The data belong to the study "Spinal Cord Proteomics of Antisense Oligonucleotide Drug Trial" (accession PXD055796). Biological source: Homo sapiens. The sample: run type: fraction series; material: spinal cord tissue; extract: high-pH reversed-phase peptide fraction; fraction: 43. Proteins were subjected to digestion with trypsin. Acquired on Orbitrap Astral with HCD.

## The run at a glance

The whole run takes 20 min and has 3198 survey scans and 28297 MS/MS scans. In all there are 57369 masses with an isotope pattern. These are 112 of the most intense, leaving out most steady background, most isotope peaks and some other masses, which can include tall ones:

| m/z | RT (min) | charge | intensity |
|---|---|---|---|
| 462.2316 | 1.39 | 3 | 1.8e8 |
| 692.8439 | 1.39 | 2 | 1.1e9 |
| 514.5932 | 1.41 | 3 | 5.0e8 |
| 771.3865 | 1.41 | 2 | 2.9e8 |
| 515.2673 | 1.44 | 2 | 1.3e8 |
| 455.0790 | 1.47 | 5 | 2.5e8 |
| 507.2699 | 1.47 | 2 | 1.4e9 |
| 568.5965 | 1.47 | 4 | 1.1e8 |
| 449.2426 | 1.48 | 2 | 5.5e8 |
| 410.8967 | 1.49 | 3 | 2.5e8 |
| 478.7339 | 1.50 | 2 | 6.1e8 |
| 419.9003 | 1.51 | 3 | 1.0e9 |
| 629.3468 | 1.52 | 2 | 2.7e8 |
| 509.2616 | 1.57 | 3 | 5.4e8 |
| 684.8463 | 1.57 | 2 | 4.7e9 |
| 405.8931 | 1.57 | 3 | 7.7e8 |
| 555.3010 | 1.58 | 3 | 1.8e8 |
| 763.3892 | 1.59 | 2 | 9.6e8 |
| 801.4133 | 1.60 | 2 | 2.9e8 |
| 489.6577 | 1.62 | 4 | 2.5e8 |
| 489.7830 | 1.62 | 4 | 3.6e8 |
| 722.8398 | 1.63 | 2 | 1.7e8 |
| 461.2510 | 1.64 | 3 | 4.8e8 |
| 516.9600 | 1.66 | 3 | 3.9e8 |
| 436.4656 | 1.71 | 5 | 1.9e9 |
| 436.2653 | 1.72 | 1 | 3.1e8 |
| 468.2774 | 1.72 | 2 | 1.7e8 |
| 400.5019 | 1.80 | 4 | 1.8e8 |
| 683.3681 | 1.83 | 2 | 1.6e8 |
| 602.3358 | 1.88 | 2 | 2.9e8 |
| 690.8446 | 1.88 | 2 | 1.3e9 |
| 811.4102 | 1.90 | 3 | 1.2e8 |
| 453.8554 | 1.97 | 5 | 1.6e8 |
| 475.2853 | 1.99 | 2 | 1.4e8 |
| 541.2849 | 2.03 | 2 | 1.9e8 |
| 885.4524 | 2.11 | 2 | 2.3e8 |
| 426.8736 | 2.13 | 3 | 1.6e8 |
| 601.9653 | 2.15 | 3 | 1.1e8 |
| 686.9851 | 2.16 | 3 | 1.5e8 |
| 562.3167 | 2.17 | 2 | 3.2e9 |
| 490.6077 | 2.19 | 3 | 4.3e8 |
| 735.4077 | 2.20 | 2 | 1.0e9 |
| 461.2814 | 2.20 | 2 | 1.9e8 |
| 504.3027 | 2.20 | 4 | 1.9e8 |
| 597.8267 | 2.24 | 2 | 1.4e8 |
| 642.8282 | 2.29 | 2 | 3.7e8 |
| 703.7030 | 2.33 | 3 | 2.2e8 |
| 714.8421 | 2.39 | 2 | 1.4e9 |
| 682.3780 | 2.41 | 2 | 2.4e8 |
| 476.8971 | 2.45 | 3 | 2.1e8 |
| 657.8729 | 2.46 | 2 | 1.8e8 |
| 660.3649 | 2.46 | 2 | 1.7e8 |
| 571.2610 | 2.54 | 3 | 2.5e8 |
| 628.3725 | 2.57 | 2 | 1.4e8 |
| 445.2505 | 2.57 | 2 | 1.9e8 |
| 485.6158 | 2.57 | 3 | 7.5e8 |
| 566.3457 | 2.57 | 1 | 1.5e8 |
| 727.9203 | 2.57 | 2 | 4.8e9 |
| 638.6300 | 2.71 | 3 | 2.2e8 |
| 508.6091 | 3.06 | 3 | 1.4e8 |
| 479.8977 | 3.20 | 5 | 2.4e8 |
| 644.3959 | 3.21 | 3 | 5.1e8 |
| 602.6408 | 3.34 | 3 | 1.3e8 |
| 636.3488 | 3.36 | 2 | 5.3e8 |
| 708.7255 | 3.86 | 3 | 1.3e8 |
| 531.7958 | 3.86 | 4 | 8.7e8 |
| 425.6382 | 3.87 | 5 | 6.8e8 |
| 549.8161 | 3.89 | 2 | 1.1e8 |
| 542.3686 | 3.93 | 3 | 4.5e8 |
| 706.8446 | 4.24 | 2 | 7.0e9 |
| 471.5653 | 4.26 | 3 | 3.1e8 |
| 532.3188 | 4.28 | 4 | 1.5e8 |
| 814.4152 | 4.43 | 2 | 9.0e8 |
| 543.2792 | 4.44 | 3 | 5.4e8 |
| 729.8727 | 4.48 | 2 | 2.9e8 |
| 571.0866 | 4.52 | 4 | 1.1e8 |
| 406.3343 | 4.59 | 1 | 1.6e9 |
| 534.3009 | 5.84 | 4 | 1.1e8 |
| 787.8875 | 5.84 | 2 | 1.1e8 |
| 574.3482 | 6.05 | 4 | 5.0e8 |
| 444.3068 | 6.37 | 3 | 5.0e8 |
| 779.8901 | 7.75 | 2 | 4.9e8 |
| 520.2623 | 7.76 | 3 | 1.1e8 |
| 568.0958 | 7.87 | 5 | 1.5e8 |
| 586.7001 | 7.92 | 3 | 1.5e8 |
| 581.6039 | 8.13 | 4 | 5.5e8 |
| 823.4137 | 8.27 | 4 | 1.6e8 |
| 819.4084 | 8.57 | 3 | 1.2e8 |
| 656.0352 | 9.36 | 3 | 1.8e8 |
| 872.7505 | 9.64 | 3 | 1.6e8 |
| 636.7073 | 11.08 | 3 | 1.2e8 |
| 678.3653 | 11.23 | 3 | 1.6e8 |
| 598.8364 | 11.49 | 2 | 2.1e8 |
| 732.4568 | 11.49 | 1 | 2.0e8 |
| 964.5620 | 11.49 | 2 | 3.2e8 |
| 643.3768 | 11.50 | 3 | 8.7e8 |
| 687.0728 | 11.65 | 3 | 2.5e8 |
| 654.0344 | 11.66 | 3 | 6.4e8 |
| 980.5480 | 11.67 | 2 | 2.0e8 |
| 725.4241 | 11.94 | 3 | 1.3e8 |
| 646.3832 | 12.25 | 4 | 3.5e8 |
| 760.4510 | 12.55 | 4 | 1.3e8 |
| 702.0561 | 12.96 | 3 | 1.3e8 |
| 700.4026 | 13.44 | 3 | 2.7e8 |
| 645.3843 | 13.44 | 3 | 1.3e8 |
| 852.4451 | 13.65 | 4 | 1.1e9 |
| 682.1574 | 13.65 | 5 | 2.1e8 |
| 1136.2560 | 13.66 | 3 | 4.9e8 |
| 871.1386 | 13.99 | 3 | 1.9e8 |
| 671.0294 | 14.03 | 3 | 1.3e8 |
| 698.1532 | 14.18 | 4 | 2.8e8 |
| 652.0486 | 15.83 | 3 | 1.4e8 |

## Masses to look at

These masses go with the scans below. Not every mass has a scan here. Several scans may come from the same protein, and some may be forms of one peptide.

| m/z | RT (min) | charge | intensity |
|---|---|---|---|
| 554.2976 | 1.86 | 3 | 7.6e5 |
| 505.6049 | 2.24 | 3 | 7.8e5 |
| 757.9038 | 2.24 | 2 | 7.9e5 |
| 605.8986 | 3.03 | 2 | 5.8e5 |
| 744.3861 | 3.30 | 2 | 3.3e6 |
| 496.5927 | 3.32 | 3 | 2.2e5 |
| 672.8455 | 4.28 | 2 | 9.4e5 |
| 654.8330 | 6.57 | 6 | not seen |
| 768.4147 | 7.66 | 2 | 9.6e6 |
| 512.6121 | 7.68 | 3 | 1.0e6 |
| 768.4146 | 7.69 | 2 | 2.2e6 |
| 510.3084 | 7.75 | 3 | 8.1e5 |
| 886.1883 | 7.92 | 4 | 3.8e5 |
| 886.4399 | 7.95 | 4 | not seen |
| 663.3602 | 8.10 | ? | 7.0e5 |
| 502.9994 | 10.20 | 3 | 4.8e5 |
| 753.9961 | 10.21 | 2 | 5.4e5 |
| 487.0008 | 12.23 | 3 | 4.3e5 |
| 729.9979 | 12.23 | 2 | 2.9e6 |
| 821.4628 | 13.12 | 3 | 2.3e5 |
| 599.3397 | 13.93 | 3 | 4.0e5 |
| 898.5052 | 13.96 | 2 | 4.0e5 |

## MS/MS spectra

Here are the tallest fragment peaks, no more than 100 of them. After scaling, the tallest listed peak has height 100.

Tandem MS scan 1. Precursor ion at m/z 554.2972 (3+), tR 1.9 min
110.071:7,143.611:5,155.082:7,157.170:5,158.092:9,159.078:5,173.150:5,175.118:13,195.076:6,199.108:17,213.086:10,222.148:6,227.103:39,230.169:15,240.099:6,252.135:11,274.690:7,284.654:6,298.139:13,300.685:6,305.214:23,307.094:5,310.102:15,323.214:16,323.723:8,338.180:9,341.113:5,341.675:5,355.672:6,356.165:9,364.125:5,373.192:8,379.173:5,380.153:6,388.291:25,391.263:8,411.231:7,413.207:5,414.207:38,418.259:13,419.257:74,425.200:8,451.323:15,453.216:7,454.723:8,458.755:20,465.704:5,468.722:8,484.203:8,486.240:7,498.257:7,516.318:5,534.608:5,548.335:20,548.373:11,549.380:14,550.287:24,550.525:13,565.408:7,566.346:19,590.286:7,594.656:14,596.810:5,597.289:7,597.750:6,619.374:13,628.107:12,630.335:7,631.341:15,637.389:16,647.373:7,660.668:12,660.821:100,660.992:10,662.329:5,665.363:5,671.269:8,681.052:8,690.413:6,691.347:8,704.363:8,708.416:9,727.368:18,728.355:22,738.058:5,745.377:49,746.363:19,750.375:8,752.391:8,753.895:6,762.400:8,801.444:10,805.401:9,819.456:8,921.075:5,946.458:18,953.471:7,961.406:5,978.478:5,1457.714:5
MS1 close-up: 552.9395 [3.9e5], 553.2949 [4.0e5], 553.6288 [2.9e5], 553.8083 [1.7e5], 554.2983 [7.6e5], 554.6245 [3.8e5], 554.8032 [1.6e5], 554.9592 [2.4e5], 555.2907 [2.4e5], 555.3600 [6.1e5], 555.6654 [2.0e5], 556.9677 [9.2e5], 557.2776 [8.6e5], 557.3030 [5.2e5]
Proposed peptide: [+304.2071]-NPDNPE[-18.0106]AADK[+304.2071], probability 0.60; [+304.2071]-NPDNPEAAD[-18.0106]K[+304.2071], probability 0.25
Same sequence; the site is what is uncertain.
Labelled peaks, assuming the first: y1 at 451.323, y2 at 566.346, y3 at 637.389, y4 at 708.416, y5 at 819.456, y6++ at 458.755, b1 at 419.257, b2 at 516.318, b3 at 631.341, b4 at 745.377, b6 at 953.471, y2-H2O at 548.335, y3-H2O at 619.374, y4-H2O at 690.413, y5-H2O at 801.444, b4-H2O at 727.368, b4-NH3 at 728.355, a1 at 391.263, whole tag at 305.214

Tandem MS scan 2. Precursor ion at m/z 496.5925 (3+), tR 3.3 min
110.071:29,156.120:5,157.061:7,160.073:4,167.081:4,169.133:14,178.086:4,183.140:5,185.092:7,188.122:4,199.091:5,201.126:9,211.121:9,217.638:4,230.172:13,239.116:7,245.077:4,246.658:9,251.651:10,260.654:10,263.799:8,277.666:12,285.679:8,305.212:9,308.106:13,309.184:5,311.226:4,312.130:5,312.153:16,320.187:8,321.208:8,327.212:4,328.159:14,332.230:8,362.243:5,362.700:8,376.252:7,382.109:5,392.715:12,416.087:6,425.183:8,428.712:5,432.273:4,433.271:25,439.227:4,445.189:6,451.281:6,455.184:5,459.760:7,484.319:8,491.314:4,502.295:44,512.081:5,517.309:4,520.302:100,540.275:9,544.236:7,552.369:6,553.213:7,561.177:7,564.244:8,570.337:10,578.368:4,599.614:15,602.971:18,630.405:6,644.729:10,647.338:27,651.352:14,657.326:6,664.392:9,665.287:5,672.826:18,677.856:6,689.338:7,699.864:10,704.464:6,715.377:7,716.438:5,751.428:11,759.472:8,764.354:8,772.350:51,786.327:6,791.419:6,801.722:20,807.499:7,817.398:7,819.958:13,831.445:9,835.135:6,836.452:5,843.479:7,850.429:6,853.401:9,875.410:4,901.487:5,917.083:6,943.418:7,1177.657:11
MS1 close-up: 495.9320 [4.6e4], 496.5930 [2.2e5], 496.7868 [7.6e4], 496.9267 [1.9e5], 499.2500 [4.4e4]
Proposed peptide: [+304.2071]-QSPVDIDTHTA, probability 0.99
Labelled peaks: y3 at 328.159, y5 at 544.236, y6 at 657.326, y7 at 772.350, b1 at 433.271, b2 at 520.302, b4 at 716.438, b5 at 831.445, b10++ at 699.864, y8-H2O at 853.401, b2-H2O at 502.295, int. PVD at 312.153, Imm-H at 110.071, whole tag at 305.212

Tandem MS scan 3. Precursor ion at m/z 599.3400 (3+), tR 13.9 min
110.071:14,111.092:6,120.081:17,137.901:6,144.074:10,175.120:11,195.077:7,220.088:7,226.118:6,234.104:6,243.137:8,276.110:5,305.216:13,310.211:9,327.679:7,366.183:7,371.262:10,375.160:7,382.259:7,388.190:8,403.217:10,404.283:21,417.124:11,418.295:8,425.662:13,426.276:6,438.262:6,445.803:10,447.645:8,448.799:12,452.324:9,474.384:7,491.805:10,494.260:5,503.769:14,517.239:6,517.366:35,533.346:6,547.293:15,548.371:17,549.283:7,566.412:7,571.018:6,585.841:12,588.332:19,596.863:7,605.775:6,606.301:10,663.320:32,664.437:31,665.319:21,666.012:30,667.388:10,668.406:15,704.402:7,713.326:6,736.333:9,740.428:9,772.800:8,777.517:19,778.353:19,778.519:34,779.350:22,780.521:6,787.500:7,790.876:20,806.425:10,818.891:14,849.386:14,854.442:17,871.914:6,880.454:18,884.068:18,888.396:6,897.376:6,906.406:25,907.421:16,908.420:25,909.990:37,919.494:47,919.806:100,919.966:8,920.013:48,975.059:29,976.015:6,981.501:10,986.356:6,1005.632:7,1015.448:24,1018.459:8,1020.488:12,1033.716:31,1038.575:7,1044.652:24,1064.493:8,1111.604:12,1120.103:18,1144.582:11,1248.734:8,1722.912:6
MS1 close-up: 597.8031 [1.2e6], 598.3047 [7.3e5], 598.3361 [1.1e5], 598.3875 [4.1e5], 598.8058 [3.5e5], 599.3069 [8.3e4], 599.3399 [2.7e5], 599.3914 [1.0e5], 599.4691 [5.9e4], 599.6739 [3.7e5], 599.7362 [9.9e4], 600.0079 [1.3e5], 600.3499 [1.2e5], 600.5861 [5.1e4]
Proposed peptide: [+304.2071]-VLFLLGADGGC[+57.0215]ITR, probability 0.99
Labelled peaks: y1 at 175.120, y4 at 549.283, y5 at 606.301, y6 at 663.320, y7 at 778.353, y8 at 849.386, y9 at 906.406, b1 at 404.283, b2 at 517.366, b3 at 664.437, b4 at 777.517, y9-H2O at 888.396, Imm-F at 120.081, whole tag at 305.216

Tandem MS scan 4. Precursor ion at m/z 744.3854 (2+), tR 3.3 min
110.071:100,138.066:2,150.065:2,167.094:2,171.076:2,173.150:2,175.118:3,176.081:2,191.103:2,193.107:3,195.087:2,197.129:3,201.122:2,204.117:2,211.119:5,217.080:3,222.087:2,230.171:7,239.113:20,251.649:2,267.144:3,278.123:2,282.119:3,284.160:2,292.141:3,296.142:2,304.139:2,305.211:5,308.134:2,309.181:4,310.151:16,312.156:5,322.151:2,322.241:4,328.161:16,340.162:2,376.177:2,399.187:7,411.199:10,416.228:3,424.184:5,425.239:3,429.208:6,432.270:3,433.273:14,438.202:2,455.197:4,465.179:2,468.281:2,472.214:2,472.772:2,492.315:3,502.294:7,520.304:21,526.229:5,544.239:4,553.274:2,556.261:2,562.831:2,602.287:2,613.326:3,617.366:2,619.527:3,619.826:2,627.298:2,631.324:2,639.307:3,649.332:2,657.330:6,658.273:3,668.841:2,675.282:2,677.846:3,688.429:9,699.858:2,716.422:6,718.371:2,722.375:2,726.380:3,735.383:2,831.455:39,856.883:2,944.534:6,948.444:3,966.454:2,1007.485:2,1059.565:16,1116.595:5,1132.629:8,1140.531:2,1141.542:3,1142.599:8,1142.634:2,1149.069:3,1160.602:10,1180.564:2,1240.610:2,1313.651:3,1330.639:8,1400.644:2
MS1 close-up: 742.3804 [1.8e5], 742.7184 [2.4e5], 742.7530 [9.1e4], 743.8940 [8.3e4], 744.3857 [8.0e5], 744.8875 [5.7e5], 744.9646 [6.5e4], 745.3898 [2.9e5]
Same neutral mass as scan 2, at another charge and at about the same time. Recurring here: that scan's b1, b2, b4, b5, b10++, y3, y5 and y6.
Proposed peptide: [+304.2071]-QSPVDIDTHTA, probability 0.99
Labelled peaks: y2 at 191.103, y3 at 328.161, y4 at 429.208, y5 at 544.239, y6 at 657.330, b1 at 433.273, b2 at 520.304, b3 at 617.366, b4 at 716.422, b5 at 831.455, b6 at 944.534, b7 at 1059.565, b8 at 1160.602, b9++ at 649.332, b10++ at 699.858, y3-H2O at 310.151, y4-H2O at 411.199, y5-H2O at 526.229, y6-H2O at 639.307, b2-H2O at 502.294, b8-H2O at 1142.599, a2 at 492.315, a4 at 688.429, parent-H2O++ at 735.383, int. PV at 197.129, int. TH-CO at 211.119, int. DT at 217.080, int. TH at 239.113, int. SPV at 284.160, int. PVD at 312.156, int. THT-H2O at 322.151, int. THT at 340.162, int. SPVD at 399.187, int. PVDI at 425.239, Imm-H at 110.071, whole tag at 305.211

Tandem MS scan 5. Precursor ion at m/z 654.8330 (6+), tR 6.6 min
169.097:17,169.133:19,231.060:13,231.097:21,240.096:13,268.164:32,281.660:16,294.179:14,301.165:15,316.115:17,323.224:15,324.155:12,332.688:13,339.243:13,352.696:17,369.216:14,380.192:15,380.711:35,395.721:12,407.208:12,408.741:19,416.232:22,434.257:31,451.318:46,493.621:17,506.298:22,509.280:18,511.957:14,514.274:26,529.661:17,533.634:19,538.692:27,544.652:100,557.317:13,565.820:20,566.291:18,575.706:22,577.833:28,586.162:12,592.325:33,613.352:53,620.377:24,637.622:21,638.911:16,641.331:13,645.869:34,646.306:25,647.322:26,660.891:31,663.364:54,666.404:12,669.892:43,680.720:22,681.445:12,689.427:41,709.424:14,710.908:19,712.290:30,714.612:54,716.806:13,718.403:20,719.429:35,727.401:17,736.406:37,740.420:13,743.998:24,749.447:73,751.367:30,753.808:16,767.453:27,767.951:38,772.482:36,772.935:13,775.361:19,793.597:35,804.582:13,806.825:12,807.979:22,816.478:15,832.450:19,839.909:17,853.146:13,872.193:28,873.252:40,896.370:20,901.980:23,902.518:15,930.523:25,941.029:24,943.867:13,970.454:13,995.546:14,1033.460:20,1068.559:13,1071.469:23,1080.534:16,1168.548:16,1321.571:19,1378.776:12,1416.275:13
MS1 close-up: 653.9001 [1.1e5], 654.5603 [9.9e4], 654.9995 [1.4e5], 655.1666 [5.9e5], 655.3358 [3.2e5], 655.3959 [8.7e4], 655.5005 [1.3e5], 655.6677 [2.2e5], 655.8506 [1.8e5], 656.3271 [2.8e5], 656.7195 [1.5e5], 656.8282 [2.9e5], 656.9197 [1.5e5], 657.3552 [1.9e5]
Proposed peptide: [+304.2071]-GTEAPAVVTEEEDDDEETAPPVIAPRPDHTK[+304.2071], probability 0.90
Labelled peaks: y1 at 451.318, y3 at 689.427, y7++ at 577.833, y8++ at 613.352, y9++ at 669.892, y10++ at 719.429, y11++ at 767.951, y12++ at 816.478, y12+++ at 544.652, y14++ at 902.518, b3 at 592.325, b4 at 663.364, b7 at 930.523, y9-H2O++ at 660.891, y10-NH3++ at 710.908, y12-NH3++ at 807.979, int. PAV at 268.164, int. PPV at 294.179

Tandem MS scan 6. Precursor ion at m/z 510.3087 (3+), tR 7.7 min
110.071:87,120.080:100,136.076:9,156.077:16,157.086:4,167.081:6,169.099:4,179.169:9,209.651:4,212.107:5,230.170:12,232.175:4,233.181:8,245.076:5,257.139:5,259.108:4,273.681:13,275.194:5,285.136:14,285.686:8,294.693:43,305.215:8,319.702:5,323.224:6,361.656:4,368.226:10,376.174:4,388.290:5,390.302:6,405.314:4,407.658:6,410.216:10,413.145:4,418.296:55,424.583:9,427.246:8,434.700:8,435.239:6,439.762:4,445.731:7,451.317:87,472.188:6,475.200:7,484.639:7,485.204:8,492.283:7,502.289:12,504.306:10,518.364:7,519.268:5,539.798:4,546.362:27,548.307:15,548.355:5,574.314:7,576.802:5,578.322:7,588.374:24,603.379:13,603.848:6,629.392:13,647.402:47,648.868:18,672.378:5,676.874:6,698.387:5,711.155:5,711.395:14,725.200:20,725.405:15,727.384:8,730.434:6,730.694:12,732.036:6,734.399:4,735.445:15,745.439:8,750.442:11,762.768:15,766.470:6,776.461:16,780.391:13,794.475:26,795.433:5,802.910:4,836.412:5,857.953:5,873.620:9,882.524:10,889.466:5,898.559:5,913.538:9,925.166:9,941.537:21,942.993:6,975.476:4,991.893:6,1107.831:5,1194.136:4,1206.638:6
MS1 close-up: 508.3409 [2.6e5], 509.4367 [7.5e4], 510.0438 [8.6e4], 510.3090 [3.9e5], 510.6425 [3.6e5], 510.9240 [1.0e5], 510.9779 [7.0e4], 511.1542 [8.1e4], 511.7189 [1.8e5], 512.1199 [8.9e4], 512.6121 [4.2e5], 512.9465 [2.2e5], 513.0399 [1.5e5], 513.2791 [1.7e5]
Proposed peptide: [+304.2071]-LQTFFHK[+304.2071], probability 0.50; [+304.2071]-IQTFFHK[+304.2071], probability 0.50
These differ only by I and L, which have the same mass.
Labelled peaks, assuming the first: y1 at 451.317, y2 at 588.374, y2++ at 294.693, y3 at 735.445, y3++ at 368.226, y4 at 882.524, y5++ at 492.283, b1 at 418.296, b2 at 546.362, b3 at 647.402, b4 at 794.475, b5 at 941.537, b6++ at 539.798, b3-H2O at 629.392, b4-H2O at 776.461, a1 at 390.302, a2 at 518.364, a4 at 766.470, a5 at 913.538, parent-H2O+++ at 504.306, int. FH-CO at 257.139, int. FH at 285.136, Imm-H at 110.071, Imm-F at 120.080, whole tag at 305.215

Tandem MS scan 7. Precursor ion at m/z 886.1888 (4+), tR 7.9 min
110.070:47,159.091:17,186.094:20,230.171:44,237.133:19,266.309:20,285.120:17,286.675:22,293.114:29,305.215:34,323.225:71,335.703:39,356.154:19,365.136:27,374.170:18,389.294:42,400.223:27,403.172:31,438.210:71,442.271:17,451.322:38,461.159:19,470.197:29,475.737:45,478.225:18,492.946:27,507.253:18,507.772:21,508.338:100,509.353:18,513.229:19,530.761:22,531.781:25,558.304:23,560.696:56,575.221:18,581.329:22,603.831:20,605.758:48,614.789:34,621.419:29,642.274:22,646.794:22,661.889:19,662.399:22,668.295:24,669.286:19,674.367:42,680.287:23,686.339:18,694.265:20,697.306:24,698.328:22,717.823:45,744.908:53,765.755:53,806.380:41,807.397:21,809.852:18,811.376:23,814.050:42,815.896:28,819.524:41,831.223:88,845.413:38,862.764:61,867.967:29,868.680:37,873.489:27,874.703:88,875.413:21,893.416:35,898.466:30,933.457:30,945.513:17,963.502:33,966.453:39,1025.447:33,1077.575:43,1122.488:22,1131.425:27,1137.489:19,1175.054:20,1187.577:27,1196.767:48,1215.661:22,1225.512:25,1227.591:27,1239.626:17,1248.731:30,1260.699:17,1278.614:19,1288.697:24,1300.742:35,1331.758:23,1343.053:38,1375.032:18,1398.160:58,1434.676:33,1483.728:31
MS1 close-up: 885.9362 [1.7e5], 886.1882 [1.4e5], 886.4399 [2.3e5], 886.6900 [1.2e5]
Proposed peptide: [+304.2071]-EEGDASEDSPLSSASSQAVTPDEQPTLGK[+304.2071] with an M+1 precursor, probability 0.90
Labelled peaks: y1 at 451.322, y2 at 508.338, y3 at 621.419, y5 at 819.524, y9 at 1288.697, y11++ at 744.908, b5 at 806.380, b6 at 893.416, b8 at 1137.489, b11 at 1434.676, b6-H2O at 875.413, whole tag at 305.215

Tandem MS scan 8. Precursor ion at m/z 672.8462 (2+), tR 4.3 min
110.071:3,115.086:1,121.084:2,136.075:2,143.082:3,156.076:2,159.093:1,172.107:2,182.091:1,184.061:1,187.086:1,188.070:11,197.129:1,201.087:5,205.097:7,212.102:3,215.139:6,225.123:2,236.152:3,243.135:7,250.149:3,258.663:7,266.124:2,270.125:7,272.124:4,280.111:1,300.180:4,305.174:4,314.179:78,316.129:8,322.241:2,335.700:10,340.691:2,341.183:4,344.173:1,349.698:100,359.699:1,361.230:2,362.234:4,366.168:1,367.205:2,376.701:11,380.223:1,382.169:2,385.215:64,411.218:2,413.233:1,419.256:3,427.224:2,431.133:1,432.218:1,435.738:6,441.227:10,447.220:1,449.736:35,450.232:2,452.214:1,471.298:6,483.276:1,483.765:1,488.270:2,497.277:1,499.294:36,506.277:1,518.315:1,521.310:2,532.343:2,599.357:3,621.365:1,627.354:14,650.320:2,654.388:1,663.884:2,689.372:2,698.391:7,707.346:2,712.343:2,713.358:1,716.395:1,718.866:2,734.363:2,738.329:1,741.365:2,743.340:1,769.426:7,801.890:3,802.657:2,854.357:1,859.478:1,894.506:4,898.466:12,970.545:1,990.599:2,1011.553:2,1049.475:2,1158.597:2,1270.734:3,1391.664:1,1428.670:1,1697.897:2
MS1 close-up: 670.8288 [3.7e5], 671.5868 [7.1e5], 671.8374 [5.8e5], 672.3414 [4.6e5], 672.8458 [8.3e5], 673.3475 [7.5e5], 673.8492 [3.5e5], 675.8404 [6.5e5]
Proposed peptide: [+304.2071]-GHQAAEIEW, probability 0.99
Labelled peaks: y1 at 205.097, y3 at 447.220, b1 at 362.234, b2 at 499.294, b3 at 627.354, b4 at 698.391, b4++ at 349.698, b5 at 769.426, b5++ at 385.215, b6 at 898.466, b6++ at 449.736, b7 at 1011.553, b7++ at 506.277, y1-H2O at 187.086, y2-H2O at 316.129, b4-H2O++ at 340.691, b4-NH3++ at 341.183, b5-NH3++ at 376.701, b6-NH3++ at 441.227, b7-H2O++ at 497.277, a2 at 471.298, a3 at 599.357, int. AA-CO at 115.086, int. AA at 143.082, int. AE at 201.087, int. EI-CO at 215.139, int. EI-H2O at 225.123, int. EI at 243.135, int. HQ at 266.124, int. AAE at 272.124, Imm-H at 110.071, Imm-W at 159.093

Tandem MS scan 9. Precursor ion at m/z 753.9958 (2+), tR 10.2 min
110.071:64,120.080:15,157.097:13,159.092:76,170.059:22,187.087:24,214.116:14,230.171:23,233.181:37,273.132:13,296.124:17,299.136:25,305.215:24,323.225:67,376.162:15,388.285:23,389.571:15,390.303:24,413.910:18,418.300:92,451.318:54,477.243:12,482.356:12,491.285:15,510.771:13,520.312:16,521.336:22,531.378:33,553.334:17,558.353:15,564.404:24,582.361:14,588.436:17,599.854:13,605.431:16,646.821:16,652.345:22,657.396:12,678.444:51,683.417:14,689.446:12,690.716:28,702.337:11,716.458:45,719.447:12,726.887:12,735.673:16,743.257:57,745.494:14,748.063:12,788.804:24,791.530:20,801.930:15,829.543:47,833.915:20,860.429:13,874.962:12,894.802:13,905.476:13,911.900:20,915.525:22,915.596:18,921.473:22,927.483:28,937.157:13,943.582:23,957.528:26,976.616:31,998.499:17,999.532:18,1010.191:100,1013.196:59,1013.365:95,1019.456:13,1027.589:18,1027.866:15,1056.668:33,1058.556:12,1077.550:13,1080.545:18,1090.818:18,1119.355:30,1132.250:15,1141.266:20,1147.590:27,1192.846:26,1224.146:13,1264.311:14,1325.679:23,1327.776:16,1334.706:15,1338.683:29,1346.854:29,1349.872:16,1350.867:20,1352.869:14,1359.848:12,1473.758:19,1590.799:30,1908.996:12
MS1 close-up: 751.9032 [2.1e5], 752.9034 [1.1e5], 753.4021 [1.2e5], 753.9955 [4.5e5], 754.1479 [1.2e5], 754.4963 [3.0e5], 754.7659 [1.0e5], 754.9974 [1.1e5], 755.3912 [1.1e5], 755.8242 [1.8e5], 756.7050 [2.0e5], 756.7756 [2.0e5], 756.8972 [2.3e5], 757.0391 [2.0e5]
Proposed peptide: [+304.2071]-LIGQLNLK[+304.2071], probability 0.95
Labelled peaks: y1 at 451.318, y2 at 564.404, y3 at 678.444, y4 at 791.530, y6 at 976.616, b1 at 418.300, b2 at 531.378, b4 at 716.458, b5 at 829.543, b6 at 943.582, b7 at 1056.668, a1 at 390.303, a6 at 915.596, parent-NH3++ at 745.494, whole tag at 305.215

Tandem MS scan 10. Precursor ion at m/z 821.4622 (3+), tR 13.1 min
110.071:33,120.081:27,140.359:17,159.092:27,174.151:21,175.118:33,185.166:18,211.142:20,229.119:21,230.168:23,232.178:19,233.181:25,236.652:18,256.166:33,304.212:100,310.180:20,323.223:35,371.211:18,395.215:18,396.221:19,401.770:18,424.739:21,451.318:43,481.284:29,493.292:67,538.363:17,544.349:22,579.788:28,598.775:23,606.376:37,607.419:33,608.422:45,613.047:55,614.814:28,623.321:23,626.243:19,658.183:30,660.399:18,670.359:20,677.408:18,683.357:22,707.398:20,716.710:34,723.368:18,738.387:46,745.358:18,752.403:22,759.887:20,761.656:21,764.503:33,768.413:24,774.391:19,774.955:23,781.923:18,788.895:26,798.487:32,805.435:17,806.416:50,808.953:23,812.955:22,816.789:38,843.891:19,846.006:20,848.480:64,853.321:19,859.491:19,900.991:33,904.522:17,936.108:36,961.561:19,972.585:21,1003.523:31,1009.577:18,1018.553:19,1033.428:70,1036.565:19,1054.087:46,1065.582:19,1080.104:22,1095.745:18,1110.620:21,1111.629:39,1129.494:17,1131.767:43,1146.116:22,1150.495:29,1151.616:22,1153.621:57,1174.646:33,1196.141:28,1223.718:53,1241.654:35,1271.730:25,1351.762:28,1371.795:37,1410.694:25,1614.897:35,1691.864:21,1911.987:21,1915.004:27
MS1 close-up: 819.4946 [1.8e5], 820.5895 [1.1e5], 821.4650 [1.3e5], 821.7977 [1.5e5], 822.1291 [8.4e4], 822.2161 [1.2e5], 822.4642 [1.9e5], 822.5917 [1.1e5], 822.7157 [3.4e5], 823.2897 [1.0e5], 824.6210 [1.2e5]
Proposed peptide: [+304.2071]-STIGGQIMFLTGMVDK[+304.2071]R, probability 0.99
Labelled peaks: y1 at 175.118, y2 at 607.419, y2++ at 304.212, y6 at 1009.577, y7 at 1110.620, y11 at 1614.897, b2 at 493.292, b3 at 606.376, b6 at 848.480, b7 at 961.561, Imm-F at 120.081

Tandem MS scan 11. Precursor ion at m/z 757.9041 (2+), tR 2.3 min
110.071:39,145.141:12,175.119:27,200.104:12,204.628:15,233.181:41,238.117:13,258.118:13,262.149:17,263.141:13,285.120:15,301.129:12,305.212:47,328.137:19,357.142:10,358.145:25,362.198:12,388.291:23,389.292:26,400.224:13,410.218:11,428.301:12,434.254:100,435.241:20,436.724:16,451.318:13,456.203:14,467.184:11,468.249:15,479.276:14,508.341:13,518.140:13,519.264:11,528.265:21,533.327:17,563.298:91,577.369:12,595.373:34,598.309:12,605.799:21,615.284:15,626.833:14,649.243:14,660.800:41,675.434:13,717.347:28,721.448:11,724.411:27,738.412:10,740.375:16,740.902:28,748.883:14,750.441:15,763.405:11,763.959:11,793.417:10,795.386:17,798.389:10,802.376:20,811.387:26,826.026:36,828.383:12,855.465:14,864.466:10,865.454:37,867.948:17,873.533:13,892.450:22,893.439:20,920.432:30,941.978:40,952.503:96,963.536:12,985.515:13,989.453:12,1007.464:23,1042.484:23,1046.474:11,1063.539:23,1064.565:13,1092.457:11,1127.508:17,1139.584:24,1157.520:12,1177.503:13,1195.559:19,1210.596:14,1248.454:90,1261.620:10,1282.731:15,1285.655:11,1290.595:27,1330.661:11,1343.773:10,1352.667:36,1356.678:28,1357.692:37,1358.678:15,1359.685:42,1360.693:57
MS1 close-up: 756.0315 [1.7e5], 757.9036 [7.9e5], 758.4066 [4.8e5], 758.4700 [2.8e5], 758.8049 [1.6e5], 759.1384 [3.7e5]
Proposed peptide: [+304.2071]-EEPMESGK[+304.2071], probability 0.99
Labelled peaks: y1 at 451.318, y2 at 508.341, y3 at 595.373, y4 at 724.411, y5 at 855.465, y6 at 952.503, b1 at 434.254, b2 at 563.298, b5 at 920.432, b6 at 1007.464, y3-H2O at 577.369, y6-NH3++ at 468.249, y7-H2O at 1063.539, b6-H2O at 989.453, b7-H2O at 1046.474, whole tag at 305.212

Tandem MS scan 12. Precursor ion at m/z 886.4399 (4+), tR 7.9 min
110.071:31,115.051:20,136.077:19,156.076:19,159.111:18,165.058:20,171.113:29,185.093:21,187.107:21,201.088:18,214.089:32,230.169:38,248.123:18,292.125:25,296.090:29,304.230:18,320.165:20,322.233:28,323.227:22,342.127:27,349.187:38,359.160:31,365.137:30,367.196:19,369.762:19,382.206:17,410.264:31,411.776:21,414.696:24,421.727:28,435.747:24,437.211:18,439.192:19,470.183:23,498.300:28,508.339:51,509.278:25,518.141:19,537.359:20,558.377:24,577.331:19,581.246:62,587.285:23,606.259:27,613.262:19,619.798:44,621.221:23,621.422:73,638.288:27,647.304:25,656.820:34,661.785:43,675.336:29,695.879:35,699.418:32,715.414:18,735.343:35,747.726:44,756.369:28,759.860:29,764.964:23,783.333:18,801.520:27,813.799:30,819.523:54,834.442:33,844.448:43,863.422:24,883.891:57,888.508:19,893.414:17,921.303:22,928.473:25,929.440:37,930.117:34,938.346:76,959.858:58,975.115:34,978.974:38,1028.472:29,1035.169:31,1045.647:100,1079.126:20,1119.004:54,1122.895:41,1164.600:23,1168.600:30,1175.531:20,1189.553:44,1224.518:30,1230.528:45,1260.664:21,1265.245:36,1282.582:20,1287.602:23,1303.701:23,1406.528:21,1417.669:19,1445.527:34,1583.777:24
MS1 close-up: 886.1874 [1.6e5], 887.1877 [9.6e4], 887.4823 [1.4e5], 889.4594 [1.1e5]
Proposed peptide: [+304.2071]-EEGDASEDSPLSSASSQAVTPDEQPTLGK[+304.2071] with an M+2 precursor, probability 0.90
Labelled peaks: y2 at 508.339, y3 at 621.422, y5 at 819.523, y5++ at 410.264, y13++ at 844.448, b4 at 735.343, b6 at 893.414, b9 at 1224.518, y5-H2O at 801.520

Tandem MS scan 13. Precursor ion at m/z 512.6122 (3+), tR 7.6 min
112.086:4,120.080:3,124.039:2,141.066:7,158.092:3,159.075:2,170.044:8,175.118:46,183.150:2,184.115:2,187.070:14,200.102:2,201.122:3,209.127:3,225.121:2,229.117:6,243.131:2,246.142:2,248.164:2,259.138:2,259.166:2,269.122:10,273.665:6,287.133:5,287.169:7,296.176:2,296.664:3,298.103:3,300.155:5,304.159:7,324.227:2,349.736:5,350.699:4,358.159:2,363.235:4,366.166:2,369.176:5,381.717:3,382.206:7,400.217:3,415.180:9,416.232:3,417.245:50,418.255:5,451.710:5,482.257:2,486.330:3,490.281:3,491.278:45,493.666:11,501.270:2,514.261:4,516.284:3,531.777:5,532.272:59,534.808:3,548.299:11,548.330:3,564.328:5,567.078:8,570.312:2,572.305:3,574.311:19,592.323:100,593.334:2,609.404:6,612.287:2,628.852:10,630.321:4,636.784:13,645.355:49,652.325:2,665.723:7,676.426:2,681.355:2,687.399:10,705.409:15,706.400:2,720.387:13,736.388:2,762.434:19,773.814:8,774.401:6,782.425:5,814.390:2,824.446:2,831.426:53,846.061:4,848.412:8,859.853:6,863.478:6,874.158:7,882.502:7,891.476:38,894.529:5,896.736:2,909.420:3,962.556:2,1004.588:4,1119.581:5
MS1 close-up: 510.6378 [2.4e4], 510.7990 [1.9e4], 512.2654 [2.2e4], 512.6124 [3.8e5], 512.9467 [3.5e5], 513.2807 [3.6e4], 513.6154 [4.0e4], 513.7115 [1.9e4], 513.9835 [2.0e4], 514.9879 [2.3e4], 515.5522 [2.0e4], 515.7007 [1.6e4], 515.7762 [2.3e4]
Proposed peptide: [+304.2071]-ADTLGELDLER, probability 0.99
Labelled peaks: y1 at 175.118, y2 at 304.159, y3 at 417.245, y3++ at 209.127, y4 at 532.272, y5 at 645.355, y6 at 774.401, y7 at 831.426, b2 at 491.278, b3 at 592.323, b4 at 705.409, b5 at 762.434, b6 at 891.476, b8 at 1119.581, y1-NH3 at 158.092, y2-NH3 at 287.133, y3-NH3 at 400.217, y4-H2O at 514.261, y7-NH3 at 814.390, b3-H2O at 574.311, b4-H2O at 687.399, a3 at 564.328, a6 at 863.478, int. GE-CO at 159.075, int. GE at 187.070, int. LD-CO at 201.122, int. EL-H2O at 225.121, int. LD at 229.117, int. EL at 243.131, int. LGE at 300.155, int. ELD at 358.159, int. GELD at 415.180, Imm-R-NH3 at 112.086

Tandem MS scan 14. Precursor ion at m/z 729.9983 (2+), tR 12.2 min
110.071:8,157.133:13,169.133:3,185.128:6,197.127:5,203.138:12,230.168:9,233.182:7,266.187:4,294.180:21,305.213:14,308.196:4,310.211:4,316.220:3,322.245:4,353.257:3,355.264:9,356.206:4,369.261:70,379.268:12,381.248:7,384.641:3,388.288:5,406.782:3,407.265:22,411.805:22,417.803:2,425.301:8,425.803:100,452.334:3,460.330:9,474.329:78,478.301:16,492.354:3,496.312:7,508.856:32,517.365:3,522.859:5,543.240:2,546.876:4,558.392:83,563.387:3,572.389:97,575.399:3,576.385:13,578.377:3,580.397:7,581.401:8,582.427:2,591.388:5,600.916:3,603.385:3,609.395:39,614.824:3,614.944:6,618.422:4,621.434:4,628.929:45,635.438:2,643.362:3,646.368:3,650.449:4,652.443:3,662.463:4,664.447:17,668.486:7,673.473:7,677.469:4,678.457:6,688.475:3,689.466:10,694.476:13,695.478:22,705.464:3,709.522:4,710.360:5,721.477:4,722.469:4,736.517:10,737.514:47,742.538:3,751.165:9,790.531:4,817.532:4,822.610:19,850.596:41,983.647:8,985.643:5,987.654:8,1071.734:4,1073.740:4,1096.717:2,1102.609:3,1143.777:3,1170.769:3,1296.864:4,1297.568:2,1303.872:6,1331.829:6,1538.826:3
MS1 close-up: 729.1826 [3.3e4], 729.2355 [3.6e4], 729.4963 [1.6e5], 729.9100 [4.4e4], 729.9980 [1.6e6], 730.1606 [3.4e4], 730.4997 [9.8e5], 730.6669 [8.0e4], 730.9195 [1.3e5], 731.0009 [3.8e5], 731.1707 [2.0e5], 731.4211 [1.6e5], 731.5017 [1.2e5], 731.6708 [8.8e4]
Proposed peptide: [+304.2071]-K[+304.2071]LPPVLAI, probability 0.98
Labelled peaks: y2 at 203.138, y3 at 316.220, y6 at 609.395, y7 at 722.469, b1 at 737.514, b2 at 850.596, b4++ at 522.859, b5 at 1143.777, b5++ at 572.389, b6++ at 628.929, b7++ at 664.447, y2-H2O at 185.128, b5-H2O++ at 563.387, a1 at 709.522, a2 at 822.610, parent-NH3++ at 721.477, int. PPV at 294.180, int. LPP at 308.196, int. PVL at 310.211, int. PVLA at 381.248, int. LPPV at 407.265, int. PPVLA at 478.301, whole tag at 305.213

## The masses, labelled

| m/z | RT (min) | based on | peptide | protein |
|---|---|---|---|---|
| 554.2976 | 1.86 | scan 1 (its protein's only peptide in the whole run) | [+304.2071]-NPDNPE[-18.0106]AADK[+304.2071] (site uncertain) | DNAJC5 (rests on one peptide) |
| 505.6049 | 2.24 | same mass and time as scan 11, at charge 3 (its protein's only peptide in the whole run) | [+304.2071]-EEPMESGK[+304.2071] | ANO10 (rests on one peptide) |
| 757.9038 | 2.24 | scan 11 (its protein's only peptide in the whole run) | [+304.2071]-EEPMESGK[+304.2071] | ANO10 (rests on one peptide) |
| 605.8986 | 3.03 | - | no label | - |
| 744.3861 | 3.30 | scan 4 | [+304.2071]-QSPVDIDTHTA | CA2 |
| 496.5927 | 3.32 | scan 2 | [+304.2071]-QSPVDIDTHTA | CA2 |
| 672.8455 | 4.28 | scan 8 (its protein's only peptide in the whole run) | [+304.2071]-GHQAAEIEW | ERMN (rests on one peptide) |
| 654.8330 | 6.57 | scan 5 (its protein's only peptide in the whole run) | [+304.2071]-GTEAPAVVTEEEDDDEETAPPVIAPRPDHTK[+304.2071] | PAK2 (rests on one peptide) |
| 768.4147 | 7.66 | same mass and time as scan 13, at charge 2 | [+304.2071]-ADTLGELDLER | ACOT1 (or a close relative) |
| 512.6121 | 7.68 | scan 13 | [+304.2071]-ADTLGELDLER | ACOT1 (or a close relative) |
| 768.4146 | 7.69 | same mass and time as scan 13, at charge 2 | [+304.2071]-ADTLGELDLER | ACOT1 (or a close relative) |
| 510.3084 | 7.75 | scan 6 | [+304.2071]-LQTFFHK[+304.2071] (I or L uncertain) | ACOT1 (or a close relative) |
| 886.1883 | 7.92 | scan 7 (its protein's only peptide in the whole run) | [+304.2071]-EEGDASEDSPLSSASSQAVTPDEQPTLGK[+304.2071] with an M+1 precursor | ERMN (rests on one peptide) |
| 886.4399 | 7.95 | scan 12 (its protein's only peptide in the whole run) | [+304.2071]-EEGDASEDSPLSSASSQAVTPDEQPTLGK[+304.2071] with an M+2 precursor | ERMN (rests on one peptide) |
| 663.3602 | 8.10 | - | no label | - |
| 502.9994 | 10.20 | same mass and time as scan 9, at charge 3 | [+304.2071]-LIGQLNLK[+304.2071] | USP9X (or a close relative) |
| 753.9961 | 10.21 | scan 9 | [+304.2071]-LIGQLNLK[+304.2071] | USP9X (or a close relative) |
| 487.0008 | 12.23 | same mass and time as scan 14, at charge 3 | [+304.2071]-K[+304.2071]LPPVLAI | USP9X |
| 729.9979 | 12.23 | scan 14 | [+304.2071]-K[+304.2071]LPPVLAI | USP9X |
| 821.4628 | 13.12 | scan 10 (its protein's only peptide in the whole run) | [+304.2071]-STIGGQIMFLTGMVDK[+304.2071]R | GSPT2 (rests on one peptide) |
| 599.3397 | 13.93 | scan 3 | [+304.2071]-VLFLLGADGGC[+57.0215]ITR | NDUFS1 |
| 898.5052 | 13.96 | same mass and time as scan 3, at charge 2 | [+304.2071]-VLFLLGADGGC[+57.0215]ITR | NDUFS1 |

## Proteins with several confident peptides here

- Scans 6 and 13: 2 peptides of Acyl-coenzyme A thioesterase 1 (ACOT1, Q86TX2). These scans cover residues 54-64 and 402-408 of its 421 residues. Each could also come from a close relative.
- Scans 7, 8 and 12: 2 peptides of Ermin (ERMN, Q8TAM6). These scans cover residues 151-159 and 218-246 of its 284 residues.
- Scans 9 and 14: 2 peptides of Ubiquitin carboxyl-terminal hydrolase 9X (USP9X, Q93008). These scans cover residues 949-956 and 1788-1795 of its 2554 residues. 1 of the peptides could also come from a close relative.